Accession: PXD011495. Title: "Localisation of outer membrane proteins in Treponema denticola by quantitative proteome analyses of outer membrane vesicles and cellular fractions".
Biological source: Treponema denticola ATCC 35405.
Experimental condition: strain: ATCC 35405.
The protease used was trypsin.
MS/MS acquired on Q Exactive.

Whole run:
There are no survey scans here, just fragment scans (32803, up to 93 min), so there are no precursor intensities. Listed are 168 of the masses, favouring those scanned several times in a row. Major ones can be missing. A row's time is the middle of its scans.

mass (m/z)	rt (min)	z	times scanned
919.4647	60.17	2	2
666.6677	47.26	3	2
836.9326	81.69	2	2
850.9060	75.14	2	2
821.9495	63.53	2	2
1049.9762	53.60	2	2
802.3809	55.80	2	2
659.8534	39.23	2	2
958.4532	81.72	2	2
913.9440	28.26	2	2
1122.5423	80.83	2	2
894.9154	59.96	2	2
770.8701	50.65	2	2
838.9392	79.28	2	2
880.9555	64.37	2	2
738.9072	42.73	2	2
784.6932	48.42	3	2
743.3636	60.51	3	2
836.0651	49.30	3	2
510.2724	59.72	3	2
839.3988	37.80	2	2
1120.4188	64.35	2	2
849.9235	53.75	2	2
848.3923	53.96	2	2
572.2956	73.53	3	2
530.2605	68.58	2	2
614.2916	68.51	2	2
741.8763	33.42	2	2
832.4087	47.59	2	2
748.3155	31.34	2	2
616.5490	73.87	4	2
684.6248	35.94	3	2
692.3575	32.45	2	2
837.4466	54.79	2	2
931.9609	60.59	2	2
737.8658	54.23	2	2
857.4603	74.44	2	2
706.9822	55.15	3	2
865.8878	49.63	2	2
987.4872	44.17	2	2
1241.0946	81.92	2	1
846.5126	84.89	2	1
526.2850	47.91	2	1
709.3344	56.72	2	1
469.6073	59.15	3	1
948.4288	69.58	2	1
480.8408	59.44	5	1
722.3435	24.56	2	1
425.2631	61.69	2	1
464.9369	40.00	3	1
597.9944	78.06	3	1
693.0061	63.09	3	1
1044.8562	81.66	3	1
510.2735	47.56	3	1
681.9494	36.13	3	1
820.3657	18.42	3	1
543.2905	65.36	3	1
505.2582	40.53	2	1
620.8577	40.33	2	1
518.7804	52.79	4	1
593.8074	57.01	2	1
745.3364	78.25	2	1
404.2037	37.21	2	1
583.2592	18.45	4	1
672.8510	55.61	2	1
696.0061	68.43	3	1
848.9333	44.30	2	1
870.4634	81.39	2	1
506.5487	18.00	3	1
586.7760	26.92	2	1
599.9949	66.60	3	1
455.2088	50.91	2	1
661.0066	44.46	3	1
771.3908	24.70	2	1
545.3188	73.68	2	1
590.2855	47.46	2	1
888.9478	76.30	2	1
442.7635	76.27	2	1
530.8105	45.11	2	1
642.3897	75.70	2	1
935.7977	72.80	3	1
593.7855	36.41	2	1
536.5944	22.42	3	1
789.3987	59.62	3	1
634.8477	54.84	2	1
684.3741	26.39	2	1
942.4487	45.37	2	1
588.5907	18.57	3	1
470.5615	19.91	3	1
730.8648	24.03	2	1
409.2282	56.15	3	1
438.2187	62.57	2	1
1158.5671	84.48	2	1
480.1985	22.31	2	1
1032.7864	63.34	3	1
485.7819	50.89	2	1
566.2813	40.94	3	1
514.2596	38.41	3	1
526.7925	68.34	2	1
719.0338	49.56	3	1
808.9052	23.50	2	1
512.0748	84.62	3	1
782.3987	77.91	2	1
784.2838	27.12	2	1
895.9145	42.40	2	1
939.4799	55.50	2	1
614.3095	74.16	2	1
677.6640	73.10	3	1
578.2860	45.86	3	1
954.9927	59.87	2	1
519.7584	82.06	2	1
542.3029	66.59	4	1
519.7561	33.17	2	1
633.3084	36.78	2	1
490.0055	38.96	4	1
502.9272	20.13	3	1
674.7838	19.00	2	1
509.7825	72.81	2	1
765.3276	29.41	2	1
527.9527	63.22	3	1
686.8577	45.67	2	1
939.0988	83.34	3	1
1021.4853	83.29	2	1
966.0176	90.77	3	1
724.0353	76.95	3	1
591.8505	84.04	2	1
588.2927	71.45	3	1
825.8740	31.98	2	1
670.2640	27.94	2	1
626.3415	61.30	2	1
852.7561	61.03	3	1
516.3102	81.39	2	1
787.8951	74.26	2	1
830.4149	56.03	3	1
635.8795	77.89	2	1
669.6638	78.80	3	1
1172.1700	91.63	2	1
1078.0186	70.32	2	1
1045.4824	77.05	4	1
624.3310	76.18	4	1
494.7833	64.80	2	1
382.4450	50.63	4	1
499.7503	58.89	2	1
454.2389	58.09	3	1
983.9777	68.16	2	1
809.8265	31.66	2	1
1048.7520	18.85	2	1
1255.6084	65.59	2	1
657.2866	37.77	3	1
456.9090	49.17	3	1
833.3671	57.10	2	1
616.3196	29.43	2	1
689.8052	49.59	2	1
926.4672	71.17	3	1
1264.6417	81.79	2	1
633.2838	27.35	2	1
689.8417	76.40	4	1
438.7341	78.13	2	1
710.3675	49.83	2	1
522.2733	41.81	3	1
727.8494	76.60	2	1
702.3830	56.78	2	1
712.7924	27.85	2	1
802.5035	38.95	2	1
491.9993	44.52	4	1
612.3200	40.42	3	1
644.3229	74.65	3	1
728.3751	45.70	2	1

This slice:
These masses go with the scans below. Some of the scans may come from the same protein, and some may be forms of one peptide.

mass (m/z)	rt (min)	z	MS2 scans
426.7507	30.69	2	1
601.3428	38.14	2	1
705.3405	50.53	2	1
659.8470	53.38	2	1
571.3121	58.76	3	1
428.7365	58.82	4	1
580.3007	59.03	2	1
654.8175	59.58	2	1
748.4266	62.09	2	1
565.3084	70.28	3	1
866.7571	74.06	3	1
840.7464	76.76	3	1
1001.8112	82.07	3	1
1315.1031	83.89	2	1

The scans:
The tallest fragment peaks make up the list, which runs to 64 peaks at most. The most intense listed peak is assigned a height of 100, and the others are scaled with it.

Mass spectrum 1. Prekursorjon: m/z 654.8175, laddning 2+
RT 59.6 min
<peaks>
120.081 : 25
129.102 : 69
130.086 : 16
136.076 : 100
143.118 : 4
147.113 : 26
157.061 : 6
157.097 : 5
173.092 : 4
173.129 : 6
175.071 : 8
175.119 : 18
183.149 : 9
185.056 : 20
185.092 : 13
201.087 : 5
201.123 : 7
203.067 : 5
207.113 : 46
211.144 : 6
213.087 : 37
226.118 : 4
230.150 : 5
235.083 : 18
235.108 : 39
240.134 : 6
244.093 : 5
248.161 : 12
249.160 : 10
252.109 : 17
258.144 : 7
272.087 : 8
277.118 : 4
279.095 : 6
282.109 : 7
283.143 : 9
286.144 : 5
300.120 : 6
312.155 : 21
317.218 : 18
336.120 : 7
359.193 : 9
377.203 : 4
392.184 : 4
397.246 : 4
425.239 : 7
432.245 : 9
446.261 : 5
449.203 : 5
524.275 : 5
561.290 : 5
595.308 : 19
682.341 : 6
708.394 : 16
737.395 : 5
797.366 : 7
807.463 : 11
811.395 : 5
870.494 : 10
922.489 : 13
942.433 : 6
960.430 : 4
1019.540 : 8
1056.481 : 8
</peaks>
Suggested sequence: DSSPDVIYDGIK
Chance of being right: 99%
Runners-up: -
From: DNA-binding response regulator (TDE_2324, Q73K95)
What each peak is: y1-18 = 129.102, y1-17 = 130.086, imm(Y) = 136.076, y1 = 147.113, a2 = 175.071, b2-18 = 185.056, b2 = 203.067, b3-18 = 272.087, SPD-18 internal = 282.109, SPD internal = 300.120, PDV internal = 312.155, y3 = 317.218, YDG internal = 336.120, IYD internal = 392.184, PDVI internal = 425.239, y4 = 432.245, IYDG internal = 449.203, y5 = 595.308, y6 = 708.394, y7 = 807.463, y8 = 922.489, y9 = 1019.540

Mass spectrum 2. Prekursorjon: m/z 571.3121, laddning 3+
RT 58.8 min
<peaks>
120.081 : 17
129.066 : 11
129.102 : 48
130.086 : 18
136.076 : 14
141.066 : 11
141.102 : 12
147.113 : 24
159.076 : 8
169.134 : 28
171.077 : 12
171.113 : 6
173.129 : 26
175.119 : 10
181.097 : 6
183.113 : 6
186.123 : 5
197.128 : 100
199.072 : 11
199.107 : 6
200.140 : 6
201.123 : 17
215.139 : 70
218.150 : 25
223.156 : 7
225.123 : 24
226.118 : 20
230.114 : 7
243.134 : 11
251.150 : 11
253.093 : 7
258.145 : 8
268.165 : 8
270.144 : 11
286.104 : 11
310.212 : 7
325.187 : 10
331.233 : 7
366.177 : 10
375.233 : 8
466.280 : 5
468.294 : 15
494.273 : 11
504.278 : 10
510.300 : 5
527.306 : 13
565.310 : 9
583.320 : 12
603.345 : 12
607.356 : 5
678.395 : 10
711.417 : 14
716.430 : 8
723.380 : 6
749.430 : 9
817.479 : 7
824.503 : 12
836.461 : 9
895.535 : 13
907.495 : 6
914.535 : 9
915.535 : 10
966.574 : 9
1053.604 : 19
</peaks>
Suggested sequence: ELESSLSAALKDHIAK
Chance of being right: 99%
Runners-up: -
From: V-type ATP synthase subunit E (atpE, Q73MX5)
What each peak is: y1-18 = 129.102, y1-17 = 130.086, y1 = 147.113, y2-18 = 200.140, y2-17 = 201.123, a2 = 215.139, y2 = 218.150, b2-18 = 225.123, SAA internal = 230.114, b2 = 243.134, y3 = 331.233, DHI internal = 366.177, y4 = 468.294, LKDH internal = 494.273, y10^2+ = 527.306, b11^2+ = 565.310, y5 = 583.320, y6 = 711.417, y7 = 824.503, y8 = 895.535, y9 = 966.574, y10 = 1053.604

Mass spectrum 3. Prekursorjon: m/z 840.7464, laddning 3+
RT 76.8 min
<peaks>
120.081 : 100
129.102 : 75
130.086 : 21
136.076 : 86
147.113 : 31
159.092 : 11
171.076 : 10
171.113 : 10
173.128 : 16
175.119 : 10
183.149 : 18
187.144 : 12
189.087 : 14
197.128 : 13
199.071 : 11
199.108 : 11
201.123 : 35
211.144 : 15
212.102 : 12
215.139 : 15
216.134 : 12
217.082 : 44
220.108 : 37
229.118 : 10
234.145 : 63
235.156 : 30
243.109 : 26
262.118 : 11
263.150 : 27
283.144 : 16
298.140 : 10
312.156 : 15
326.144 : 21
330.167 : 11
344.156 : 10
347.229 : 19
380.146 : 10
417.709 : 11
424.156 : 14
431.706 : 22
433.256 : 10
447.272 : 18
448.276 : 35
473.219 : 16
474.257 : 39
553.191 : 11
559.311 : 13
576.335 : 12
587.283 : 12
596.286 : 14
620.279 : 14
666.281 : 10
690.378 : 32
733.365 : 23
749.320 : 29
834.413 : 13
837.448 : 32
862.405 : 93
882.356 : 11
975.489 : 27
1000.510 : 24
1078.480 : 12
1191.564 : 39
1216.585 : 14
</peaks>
Suggested sequence: LPVHGNDEITDLSEYFNQTISK
Chance of being right: 99%
Runners-up: -
From: Methyl-accepting chemotaxis protein (TDE_0178, Q73RB3)
What each peak is: imm(F) = 120.081, y1-18 = 129.102, y1-17 = 130.086, imm(Y) = 136.076, y1 = 147.113, LS-28 internal = 173.128, a2 = 183.149, IT-28 internal = 187.144, TD-28 internal = 189.087, PV internal = 197.128, TD-18 internal = 199.071, LS internal = 201.123, b2 = 211.144, IT internal = 215.139, y2-18 = 216.134, TD internal = 217.082, DL internal = 229.118, y2 = 234.145, NQ internal = 243.109, FN internal = 262.118, ITD-18 internal = 312.156, NQT-18 internal = 326.144, ITD internal = 330.167, NQT internal = 344.156, y3 = 347.229, SEY internal = 380.146, HGND internal = 424.156, b8^2+ = 431.706, b4 = 447.272, y4 = 448.276, y5-17 = 559.311, y5 = 576.335, b11-18^2+ = 587.283, b11^2+ = 596.286, PVHGND internal = 620.279, y6 = 690.378, b7 = 733.365, a8 = 834.413, y7 = 837.448, b8 = 862.405, b9 = 975.489, y8 = 1000.510, b11 = 1191.564, y10 = 1216.585

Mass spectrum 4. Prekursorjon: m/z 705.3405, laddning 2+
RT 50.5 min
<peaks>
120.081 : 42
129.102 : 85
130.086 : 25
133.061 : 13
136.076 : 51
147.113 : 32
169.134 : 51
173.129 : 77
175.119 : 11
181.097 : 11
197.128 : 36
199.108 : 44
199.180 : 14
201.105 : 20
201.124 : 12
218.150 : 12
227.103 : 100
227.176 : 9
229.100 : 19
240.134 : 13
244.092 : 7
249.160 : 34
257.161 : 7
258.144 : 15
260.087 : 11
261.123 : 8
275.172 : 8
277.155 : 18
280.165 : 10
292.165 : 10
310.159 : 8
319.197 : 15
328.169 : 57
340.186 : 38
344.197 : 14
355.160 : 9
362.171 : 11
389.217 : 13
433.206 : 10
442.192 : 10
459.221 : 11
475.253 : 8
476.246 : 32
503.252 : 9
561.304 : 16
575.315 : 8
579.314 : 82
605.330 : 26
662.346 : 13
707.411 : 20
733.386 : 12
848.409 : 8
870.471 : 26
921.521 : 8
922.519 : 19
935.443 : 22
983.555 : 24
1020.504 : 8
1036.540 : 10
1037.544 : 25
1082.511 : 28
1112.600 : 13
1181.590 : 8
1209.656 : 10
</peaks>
Suggested sequence: MPVFSDASVSNQK
Chance of being right: 99%
Runners-up: -
From: Methyl-accepting chemotaxis protein (TDE_0178, Q73RB3)
What each peak is: imm(F) = 120.081, y1-18 = 129.102, y1-17 = 130.086, y1 = 147.113, a2 = 201.105, b2 = 229.100, y2-18 = 257.161, y2-17 = 258.144, y2 = 275.172, b3-18 = 310.159, b3 = 328.169, PVF internal = 344.197, y3 = 389.217, y4-17 = 459.221, y4 = 476.246, y5 = 575.315, y6 = 662.346, y7 = 733.386, y8 = 848.409, y9 = 935.443, y10 = 1082.511, y11 = 1181.590
Likely interfering peptide: SLPEIYKPYTAK [z=2] - b2 = 201.124, y2 = 218.150, y3 = 319.197, y5 = 579.314, y6 = 707.411, y7 = 870.471, y8 = 983.555, y9 = 1112.600, y10 = 1209.656

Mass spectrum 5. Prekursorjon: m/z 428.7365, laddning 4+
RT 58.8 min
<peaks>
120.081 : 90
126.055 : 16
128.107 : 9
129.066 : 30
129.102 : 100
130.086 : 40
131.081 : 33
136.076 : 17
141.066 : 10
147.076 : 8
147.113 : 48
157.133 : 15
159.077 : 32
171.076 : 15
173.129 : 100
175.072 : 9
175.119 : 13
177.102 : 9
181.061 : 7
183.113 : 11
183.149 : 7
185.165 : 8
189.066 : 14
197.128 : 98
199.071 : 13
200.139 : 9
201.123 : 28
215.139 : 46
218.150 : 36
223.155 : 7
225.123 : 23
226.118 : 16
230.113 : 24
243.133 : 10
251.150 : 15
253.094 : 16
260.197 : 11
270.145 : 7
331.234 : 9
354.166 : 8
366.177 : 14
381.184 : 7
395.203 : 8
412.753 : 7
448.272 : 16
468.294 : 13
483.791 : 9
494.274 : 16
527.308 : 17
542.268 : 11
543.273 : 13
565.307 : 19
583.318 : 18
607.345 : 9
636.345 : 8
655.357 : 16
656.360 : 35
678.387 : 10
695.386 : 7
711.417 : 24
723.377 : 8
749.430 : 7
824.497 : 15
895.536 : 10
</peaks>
Same neutral mass as scan 2, in a different charge state and at about the same time. The peaks in common include scan 2's y2, y3, y4, y5, y6, y7, y8 and y10^2+.
Suggested sequence: ELESSLSAALKDHIAK
Chance of being right: 99%
Runners-up: -
From: V-type ATP synthase subunit E (atpE, Q73MX5)
What each peak is: y1-18 = 129.102, y1-17 = 130.086, y1 = 147.113, y2-18 = 200.139, y2-17 = 201.123, a2 = 215.139, y2 = 218.150, b2-18 = 225.123, SAA internal = 230.113, b2 = 243.133, y3 = 331.234, b3-18 = 354.166, DHI internal = 366.177, y7^2+ = 412.753, y8^2+ = 448.272, y4 = 468.294, y9^2+ = 483.791, LKDH internal = 494.274, y10^2+ = 527.308, b11^2+ = 565.307, y5 = 583.318, y6 = 711.417, y7 = 824.497, y8 = 895.536

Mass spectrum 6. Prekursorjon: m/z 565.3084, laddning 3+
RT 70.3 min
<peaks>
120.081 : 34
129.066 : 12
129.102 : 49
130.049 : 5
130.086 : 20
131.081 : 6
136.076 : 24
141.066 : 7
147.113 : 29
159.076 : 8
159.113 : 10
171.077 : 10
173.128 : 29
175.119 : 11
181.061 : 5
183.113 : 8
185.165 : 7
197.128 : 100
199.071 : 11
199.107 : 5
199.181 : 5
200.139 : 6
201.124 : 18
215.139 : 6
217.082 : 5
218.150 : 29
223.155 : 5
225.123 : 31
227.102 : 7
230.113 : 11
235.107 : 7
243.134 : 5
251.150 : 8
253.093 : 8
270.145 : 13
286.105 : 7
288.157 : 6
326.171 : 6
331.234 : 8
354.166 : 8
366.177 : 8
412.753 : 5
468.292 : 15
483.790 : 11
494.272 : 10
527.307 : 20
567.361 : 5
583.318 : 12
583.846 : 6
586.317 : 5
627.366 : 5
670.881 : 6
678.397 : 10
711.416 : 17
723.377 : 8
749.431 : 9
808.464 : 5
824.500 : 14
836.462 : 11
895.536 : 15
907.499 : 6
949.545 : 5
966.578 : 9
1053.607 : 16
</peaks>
Compared with scan 2, this peptide measures about 18.01 Da lighter. Shared peaks include scan 2's y4, y5, y6, y7, y8, y9, y10 and y10^2+.
Suggested sequence: ELE(-h2o)SSLSAALKDHIAK
Chance of being right: 75%
Runners-up: ELES(-h2o)SLSAALKDHIAK - 5%
Too few site-determining ions to place the modification firmly.
From: V-type ATP synthase subunit E (atpE, Q73MX5)
What each peak is (first sequence): y1-18 = 129.102, y1-17 = 130.086, y1 = 147.113, y2-18 = 200.139, y2-17 = 201.124, a2 = 215.139, y2 = 218.150, b2-18 = 225.123, SAA internal = 230.113, b2 = 243.134, SSL-18 internal = 270.145, E(-h2o)SS internal = 286.105, SSL internal = 288.157, a3 = 326.171, y3 = 331.234, b3 = 354.166, DHI internal = 366.177, y7^2+ = 412.753, y4 = 468.292, y9^2+ = 483.790, LKDH internal = 494.272, y10^2+ = 527.307, y5 = 583.318, y11^2+ = 583.846, y12^2+ = 627.366, y13^2+ = 670.881, y6 = 711.416, y7 = 824.500, y8 = 895.536, y9-17 = 949.545, y9 = 966.578, y10 = 1053.607

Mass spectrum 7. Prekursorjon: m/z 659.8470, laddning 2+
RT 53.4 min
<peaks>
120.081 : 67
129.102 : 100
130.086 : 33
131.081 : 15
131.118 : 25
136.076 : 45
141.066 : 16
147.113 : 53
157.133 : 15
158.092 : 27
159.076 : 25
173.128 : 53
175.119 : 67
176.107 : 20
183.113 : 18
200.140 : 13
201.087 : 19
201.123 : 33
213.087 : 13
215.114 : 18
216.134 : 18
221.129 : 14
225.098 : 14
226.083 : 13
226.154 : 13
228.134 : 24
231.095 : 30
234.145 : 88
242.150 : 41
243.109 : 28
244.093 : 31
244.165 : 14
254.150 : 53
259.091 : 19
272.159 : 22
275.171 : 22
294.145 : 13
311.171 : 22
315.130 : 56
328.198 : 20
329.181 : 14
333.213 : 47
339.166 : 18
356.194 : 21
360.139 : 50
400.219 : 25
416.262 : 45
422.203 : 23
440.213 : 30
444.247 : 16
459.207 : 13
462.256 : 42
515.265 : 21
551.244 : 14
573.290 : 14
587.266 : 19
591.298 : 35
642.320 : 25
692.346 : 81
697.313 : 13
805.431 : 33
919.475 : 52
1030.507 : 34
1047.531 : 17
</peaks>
Suggested sequence: ASIQNLTEEVSK
Chance of being right: 99%
Runners-up: -
From: Methyl-accepting chemotaxis protein (TDE_0178, Q73RB3)
What each peak is: y1-18 = 129.102, y1-17 = 130.086, a2 = 131.081, b2-18 = 141.066, y1 = 147.113, b2 = 159.076, y2-18 = 216.134, y2 = 234.145, a3 = 244.165, b3-18 = 254.150, b3 = 272.159, SIQ-18 internal = 311.171, SIQ internal = 329.181, y3 = 333.213, IQN internal = 356.194, TEE internal = 360.139, b4 = 400.219, y4-18 = 444.247, TEEV internal = 459.207, y4 = 462.256, y9-18^2+ = 515.265, y5-18 = 573.290, y5 = 591.298, y6 = 692.346, y7 = 805.431, y8 = 919.475, y9-17 = 1030.507, y9 = 1047.531

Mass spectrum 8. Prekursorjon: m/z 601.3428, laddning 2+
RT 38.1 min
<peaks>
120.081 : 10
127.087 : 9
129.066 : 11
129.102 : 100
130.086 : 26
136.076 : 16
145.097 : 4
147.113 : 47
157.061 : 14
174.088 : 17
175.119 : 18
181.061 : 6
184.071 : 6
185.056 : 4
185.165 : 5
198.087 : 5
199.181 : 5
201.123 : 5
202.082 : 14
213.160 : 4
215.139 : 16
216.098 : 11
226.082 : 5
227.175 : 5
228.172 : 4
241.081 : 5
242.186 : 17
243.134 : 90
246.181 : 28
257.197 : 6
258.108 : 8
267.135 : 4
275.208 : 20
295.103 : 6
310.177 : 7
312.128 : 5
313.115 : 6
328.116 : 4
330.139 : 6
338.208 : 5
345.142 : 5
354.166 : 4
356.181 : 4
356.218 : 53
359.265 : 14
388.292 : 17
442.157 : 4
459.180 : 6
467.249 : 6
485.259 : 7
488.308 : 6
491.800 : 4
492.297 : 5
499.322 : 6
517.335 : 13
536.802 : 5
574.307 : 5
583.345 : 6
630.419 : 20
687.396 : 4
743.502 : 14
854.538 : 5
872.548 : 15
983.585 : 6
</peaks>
Suggested sequence: NSQEILELKK
Chance of being right: 99%
Runners-up: -
From: Uncharacterized protein (TDE_1786, Q73LS6)
What each peak is: y1-18 = 129.102, y1-17 = 130.086, y1 = 147.113, a2 = 174.088, b2-18 = 184.071, b2-17 = 185.056, b2 = 202.082, y2-18 = 257.197, y2 = 275.208, b3-18 = 312.128, b3-17 = 313.115, b3 = 330.139, EIL-18 internal = 338.208, SQE internal = 345.142, EIL internal = 356.218, y3 = 388.292, b4-17 = 442.157, b4 = 459.180, EILE internal = 485.259, y8-18^2+ = 491.800, y8-17^2+ = 492.297, y4-18 = 499.322, y4 = 517.335, y5 = 630.419, y6 = 743.502, y7-18 = 854.538, y7 = 872.548, y8-17 = 983.585

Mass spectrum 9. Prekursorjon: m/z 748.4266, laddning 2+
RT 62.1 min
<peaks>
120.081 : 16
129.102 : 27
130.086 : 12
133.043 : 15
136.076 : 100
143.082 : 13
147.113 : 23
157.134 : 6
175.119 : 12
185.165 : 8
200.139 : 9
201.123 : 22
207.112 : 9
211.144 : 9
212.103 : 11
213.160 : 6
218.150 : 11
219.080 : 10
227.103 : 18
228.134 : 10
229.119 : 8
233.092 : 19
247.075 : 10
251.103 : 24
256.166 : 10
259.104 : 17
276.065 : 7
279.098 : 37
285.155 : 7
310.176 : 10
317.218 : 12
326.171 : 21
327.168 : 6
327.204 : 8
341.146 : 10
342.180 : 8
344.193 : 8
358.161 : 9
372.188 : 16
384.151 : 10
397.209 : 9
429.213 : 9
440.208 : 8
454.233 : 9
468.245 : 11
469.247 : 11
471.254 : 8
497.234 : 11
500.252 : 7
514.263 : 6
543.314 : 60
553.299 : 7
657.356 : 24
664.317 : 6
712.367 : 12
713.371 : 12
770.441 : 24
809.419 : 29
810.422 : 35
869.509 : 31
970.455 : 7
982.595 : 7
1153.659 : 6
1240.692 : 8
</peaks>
Suggested sequence: AAISGNIVINPEVAK
Chance of being right: 99%
Runners-up: -
From: DNA-binding response regulator (TDE_2324, Q73K95)
What each peak is: y1-18 = 129.102, y1-17 = 130.086, b2 = 143.082, y1 = 147.113, y2-18 = 200.139, y2-17 = 201.123, y2 = 218.150, b3 = 256.166, SGN internal = 259.104, GNI internal = 285.155, y3 = 317.218, PEV internal = 326.171, NIV internal = 327.204, NPE internal = 341.146, ISGN internal = 372.188, PEVA internal = 397.209, INPE internal = 454.233, b6-17 = 497.234, b6 = 514.263, y5 = 543.314, y6 = 657.356, y7 = 770.441, y8 = 869.509, y9 = 982.595, y11 = 1153.659, y12 = 1240.692

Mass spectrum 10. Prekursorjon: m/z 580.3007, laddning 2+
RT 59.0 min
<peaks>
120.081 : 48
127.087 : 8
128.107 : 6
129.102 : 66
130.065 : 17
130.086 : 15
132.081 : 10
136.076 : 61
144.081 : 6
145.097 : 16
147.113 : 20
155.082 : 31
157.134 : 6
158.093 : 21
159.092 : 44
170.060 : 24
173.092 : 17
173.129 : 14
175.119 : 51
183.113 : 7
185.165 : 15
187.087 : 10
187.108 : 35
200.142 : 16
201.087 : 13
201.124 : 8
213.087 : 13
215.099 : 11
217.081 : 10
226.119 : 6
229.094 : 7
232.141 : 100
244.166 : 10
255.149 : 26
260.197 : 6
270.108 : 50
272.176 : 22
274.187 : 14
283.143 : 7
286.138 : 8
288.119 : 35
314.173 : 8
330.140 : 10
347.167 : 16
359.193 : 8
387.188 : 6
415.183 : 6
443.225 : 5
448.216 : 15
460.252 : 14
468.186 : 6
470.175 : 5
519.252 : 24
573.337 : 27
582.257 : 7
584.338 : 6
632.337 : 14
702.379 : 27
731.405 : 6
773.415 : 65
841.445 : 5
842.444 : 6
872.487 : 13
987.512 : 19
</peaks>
Suggested sequence: ATDVAEIIDGR
Chance of being right: 99%
Runners-up: -
From: Methyl-accepting chemotaxis protein (TDE_0178, Q73RB3)
What each peak is: a2 = 145.097, b2-18 = 155.082, y1-17 = 158.093, b2 = 173.092, y1 = 175.119, AE internal = 201.087, TD internal = 217.081, y2 = 232.141, b3-18 = 270.108, DVA internal = 286.138, b3 = 288.119, AEI internal = 314.173, y3-17 = 330.140, y3 = 347.167, a4 = 359.193, b4 = 387.188, DVAE internal = 415.183, y4-17 = 443.225, y4 = 460.252, y5 = 573.337, y6 = 702.379, y7 = 773.415, y8 = 872.487, y9 = 987.512
Likely interfering peptide: LKEVNPDFYLATGDR [z=3] - y4 = 448.216, y5 = 519.252, b5 = 584.338, y6 = 632.337

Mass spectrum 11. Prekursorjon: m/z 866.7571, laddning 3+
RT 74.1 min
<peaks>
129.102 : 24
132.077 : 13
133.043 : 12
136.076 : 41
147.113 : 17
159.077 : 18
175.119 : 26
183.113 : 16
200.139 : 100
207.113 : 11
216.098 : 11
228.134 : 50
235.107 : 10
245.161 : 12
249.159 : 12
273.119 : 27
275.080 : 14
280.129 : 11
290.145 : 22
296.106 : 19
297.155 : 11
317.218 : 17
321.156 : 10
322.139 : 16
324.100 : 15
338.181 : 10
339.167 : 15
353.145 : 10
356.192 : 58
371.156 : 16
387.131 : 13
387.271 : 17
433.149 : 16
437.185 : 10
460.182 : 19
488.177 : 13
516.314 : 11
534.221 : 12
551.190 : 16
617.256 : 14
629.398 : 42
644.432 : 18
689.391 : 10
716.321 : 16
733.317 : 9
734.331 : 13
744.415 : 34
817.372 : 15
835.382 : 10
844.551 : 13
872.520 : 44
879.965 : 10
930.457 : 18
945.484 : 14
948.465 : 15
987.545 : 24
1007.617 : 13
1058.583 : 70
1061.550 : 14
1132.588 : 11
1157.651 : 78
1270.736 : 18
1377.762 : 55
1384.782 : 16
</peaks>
Suggested sequence: TGNC(cam)YIMGDTTNIVADKDIELVR
Chance of being right: 99%
Runners-up: -
From: Methyl-accepting chemotaxis protein (TDE_0178, Q73RB3)
What each peak is: imm(C(cam)) = 133.043, imm(Y) = 136.076, b2 = 159.077, y1 = 175.119, b3 = 273.119, y3 = 387.271, b4 = 433.149, C(cam)YI internal = 437.185, y4 = 516.314, y5 = 629.398, y7 = 872.520, y16^2+ = 879.965, y17^2+ = 945.484, y8 = 987.545, y9 = 1058.583, y10 = 1157.651, y11 = 1270.736, y12 = 1384.782

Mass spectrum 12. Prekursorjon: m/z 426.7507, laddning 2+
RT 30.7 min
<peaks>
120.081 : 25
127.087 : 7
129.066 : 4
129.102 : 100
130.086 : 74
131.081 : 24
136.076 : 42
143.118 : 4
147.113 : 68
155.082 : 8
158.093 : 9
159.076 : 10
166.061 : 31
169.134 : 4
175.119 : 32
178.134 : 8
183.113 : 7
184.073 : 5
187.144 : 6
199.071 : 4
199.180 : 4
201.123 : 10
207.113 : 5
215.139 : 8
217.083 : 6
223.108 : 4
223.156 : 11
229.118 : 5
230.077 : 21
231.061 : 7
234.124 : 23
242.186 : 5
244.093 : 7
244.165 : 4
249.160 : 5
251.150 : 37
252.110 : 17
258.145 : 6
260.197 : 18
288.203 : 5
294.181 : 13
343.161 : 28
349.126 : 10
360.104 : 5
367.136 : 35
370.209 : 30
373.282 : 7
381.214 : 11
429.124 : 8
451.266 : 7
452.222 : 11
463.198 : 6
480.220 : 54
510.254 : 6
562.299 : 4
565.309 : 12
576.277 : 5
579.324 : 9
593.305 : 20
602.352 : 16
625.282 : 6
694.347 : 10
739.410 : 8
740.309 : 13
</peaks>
Suggested sequence: IHNDLLK
Chance of being right: 99%
Runners-up: -
From: Uncharacterized protein (TDE_1786, Q73LS6)
What each peak is: y1-18 = 129.102, y1-17 = 130.086, y1 = 147.113, a2 = 223.156, y2-18 = 242.186, b2 = 251.150, y2 = 260.197, NDL internal = 343.161, HND internal = 367.136, y6^2+ = 370.209, y3 = 373.282, a4 = 452.222, b4-17 = 463.198, b4 = 480.220, a5 = 565.309, b5-17 = 576.277, b5 = 593.305, y5 = 602.352, y6 = 739.410

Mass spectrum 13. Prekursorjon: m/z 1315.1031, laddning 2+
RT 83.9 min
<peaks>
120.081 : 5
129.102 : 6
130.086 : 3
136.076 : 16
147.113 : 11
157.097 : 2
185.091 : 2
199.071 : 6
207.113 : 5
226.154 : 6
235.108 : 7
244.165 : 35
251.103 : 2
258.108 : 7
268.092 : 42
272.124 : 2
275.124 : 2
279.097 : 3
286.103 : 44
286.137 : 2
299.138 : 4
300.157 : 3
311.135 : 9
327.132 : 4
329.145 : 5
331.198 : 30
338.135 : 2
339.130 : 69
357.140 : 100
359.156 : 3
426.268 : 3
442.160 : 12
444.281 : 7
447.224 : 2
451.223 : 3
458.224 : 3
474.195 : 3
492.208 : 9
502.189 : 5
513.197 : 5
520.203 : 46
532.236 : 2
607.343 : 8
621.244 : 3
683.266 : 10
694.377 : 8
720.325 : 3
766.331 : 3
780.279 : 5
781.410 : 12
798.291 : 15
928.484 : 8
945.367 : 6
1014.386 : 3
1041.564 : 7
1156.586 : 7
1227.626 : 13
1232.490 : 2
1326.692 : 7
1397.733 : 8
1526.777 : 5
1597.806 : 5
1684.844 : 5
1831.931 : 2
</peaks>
Suggested sequence: (+26)-DGSAYYDFSAEAVADLFSSYLSPK
Chance of being right: 90%
Runners-up: -
From: V-type ATP synthase subunit E (atpE, Q73MX5)
What each peak is: imm(F) = 120.081, y1-18 = 129.102, y1-17 = 130.086, imm(Y) = 136.076, y1 = 147.113, SP-28 internal = 157.097, SP internal = 185.091, b2 = 199.071, AY-28 internal = 207.113, y2-18 = 226.154, AY internal = 235.108, y2 = 244.165, SY internal = 251.103, a3 = 258.108, b3-18 = 268.092, AEA internal = 272.124, YD internal = 279.097, b3 = 286.103, YY-28 internal = 299.138, EAV internal = 300.157, YY internal = 327.132, a4 = 329.145, y3 = 331.198, SSY internal = 338.135, b4-18 = 339.130, b4 = 357.140, SAEA internal = 359.156, y4-18 = 426.268, YYD internal = 442.160, y4 = 444.281, ADLF internal = 447.224, a5 = 492.208, b5-18 = 502.189, AYYD internal = 513.197, b5 = 520.203, y5 = 607.343, b6 = 683.266, y6 = 694.377, b7-18 = 780.279, y7 = 781.410, b7 = 798.291, y8 = 928.484, b8 = 945.367, b9-18 = 1014.386, y9 = 1041.564, y10 = 1156.586, y11 = 1227.626, y12 = 1326.692, y13 = 1397.733, y14 = 1526.777, y15 = 1597.806, y16 = 1684.844

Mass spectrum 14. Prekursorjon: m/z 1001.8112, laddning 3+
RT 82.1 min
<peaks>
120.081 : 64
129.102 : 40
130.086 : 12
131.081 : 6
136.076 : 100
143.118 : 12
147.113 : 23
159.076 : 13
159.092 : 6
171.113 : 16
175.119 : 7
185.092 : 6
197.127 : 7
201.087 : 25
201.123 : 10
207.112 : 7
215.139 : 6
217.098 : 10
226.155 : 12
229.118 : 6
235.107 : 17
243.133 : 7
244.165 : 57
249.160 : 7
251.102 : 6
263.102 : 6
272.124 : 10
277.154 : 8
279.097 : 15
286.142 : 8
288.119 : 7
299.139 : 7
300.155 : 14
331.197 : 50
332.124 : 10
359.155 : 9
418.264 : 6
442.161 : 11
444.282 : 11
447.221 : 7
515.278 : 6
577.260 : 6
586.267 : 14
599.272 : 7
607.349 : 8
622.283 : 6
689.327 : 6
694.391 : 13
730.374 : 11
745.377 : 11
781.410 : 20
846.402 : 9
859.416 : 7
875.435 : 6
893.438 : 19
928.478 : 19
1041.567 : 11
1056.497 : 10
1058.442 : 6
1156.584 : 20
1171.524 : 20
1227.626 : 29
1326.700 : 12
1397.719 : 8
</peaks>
Suggested sequence: IGTKDGSAYYDFSAEAVADLFSSYLSPK via the M+1 peak
Chance of being right: 90%
Runners-up: -
From: V-type ATP synthase subunit E (atpE, Q73MX5)
What each peak is: imm(F) = 120.081, y1-18 = 129.102, y1-17 = 130.086, GT-28 internal = 131.081, imm(Y) = 136.076, a2 = 143.118, y1 = 147.113, GT internal = 159.076, b2 = 171.113, SP internal = 185.092, AE internal = 201.087, LS internal = 201.123, AY-28 internal = 207.112, y2-18 = 226.155, DL internal = 229.118, AY internal = 235.107, y2 = 244.165, YL-28 internal = 249.160, SY internal = 251.102, DF internal = 263.102, AEA internal = 272.124, YL internal = 277.154, YD internal = 279.097, VAD internal = 286.142, SAE internal = 288.119, EAV internal = 300.155, y3 = 331.197, SAEA internal = 359.155, YYD internal = 442.161, y4 = 444.282, b9^2+ = 447.221, b5 = 515.278, b11-18^2+ = 577.260, b11^2+ = 586.267, y5 = 607.349, b8 = 730.374, y7 = 781.410, b9 = 893.438, y8 = 928.478, y9 = 1041.567, b10 = 1056.497, y10 = 1156.584, b11 = 1171.524, y11 = 1227.626, y12 = 1326.700

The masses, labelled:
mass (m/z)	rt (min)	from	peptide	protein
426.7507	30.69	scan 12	IHNDLLK	Uncharacterized protein (Q73LS6)
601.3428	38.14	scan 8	NSQEILELKK	Uncharacterized protein (Q73LS6)
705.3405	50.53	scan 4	MPVFSDASVSNQK	Methyl-accepting chemotaxis protein (Q73RB3)
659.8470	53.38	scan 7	ASIQNLTEEVSK	Methyl-accepting chemotaxis protein (Q73RB3)
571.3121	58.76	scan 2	ELESSLSAALKDHIAK	atpE
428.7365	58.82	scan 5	ELESSLSAALKDHIAK	atpE
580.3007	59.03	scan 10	ATDVAEIIDGR	Methyl-accepting chemotaxis protein (Q73RB3)
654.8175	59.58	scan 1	DSSPDVIYDGIK	DNA-binding response regulator (Q73K95)
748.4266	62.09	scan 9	AAISGNIVINPEVAK	DNA-binding response regulator (Q73K95)
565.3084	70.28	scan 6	ELE(-h2o)SSLSAALKDHIAK (site uncertain)	atpE
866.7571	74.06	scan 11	TGNC(cam)YIMGDTTNIVADKDIELVR	Methyl-accepting chemotaxis protein (Q73RB3)
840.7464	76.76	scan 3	LPVHGNDEITDLSEYFNQTISK	Methyl-accepting chemotaxis protein (Q73RB3)
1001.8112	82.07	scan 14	IGTKDGSAYYDFSAEAVADLFSSYLSPK via the M+1 peak	atpE
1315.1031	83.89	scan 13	(+26)-DGSAYYDFSAEAVADLFSSYLSPK	atpE

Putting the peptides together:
- Scans 1 and 9: 2 peptides of DNA-binding response regulator (TDE_2324, Q73K95). These scans cover residues 104-130 of its 217 residues.
- Scans 2, 5, 6, 13 and 14: 3 peptides of V-type ATP synthase subunit E (atpE, Q73MX5). These scans cover residues 135-150 and 166-193 of its 205 residues.
- Scans 3, 4, 7, 10 and 11: 5 peptides of Methyl-accepting chemotaxis protein (TDE_0178, Q73RB3). These scans cover residues 50-60, 74-86, 190-212, 336-357 and 682-693 of its 696 residues.
- Scans 8 and 12: 2 peptides of Uncharacterized protein (TDE_1786, Q73LS6). These scans cover residues 22-31 and 78-84 of its 347 residues.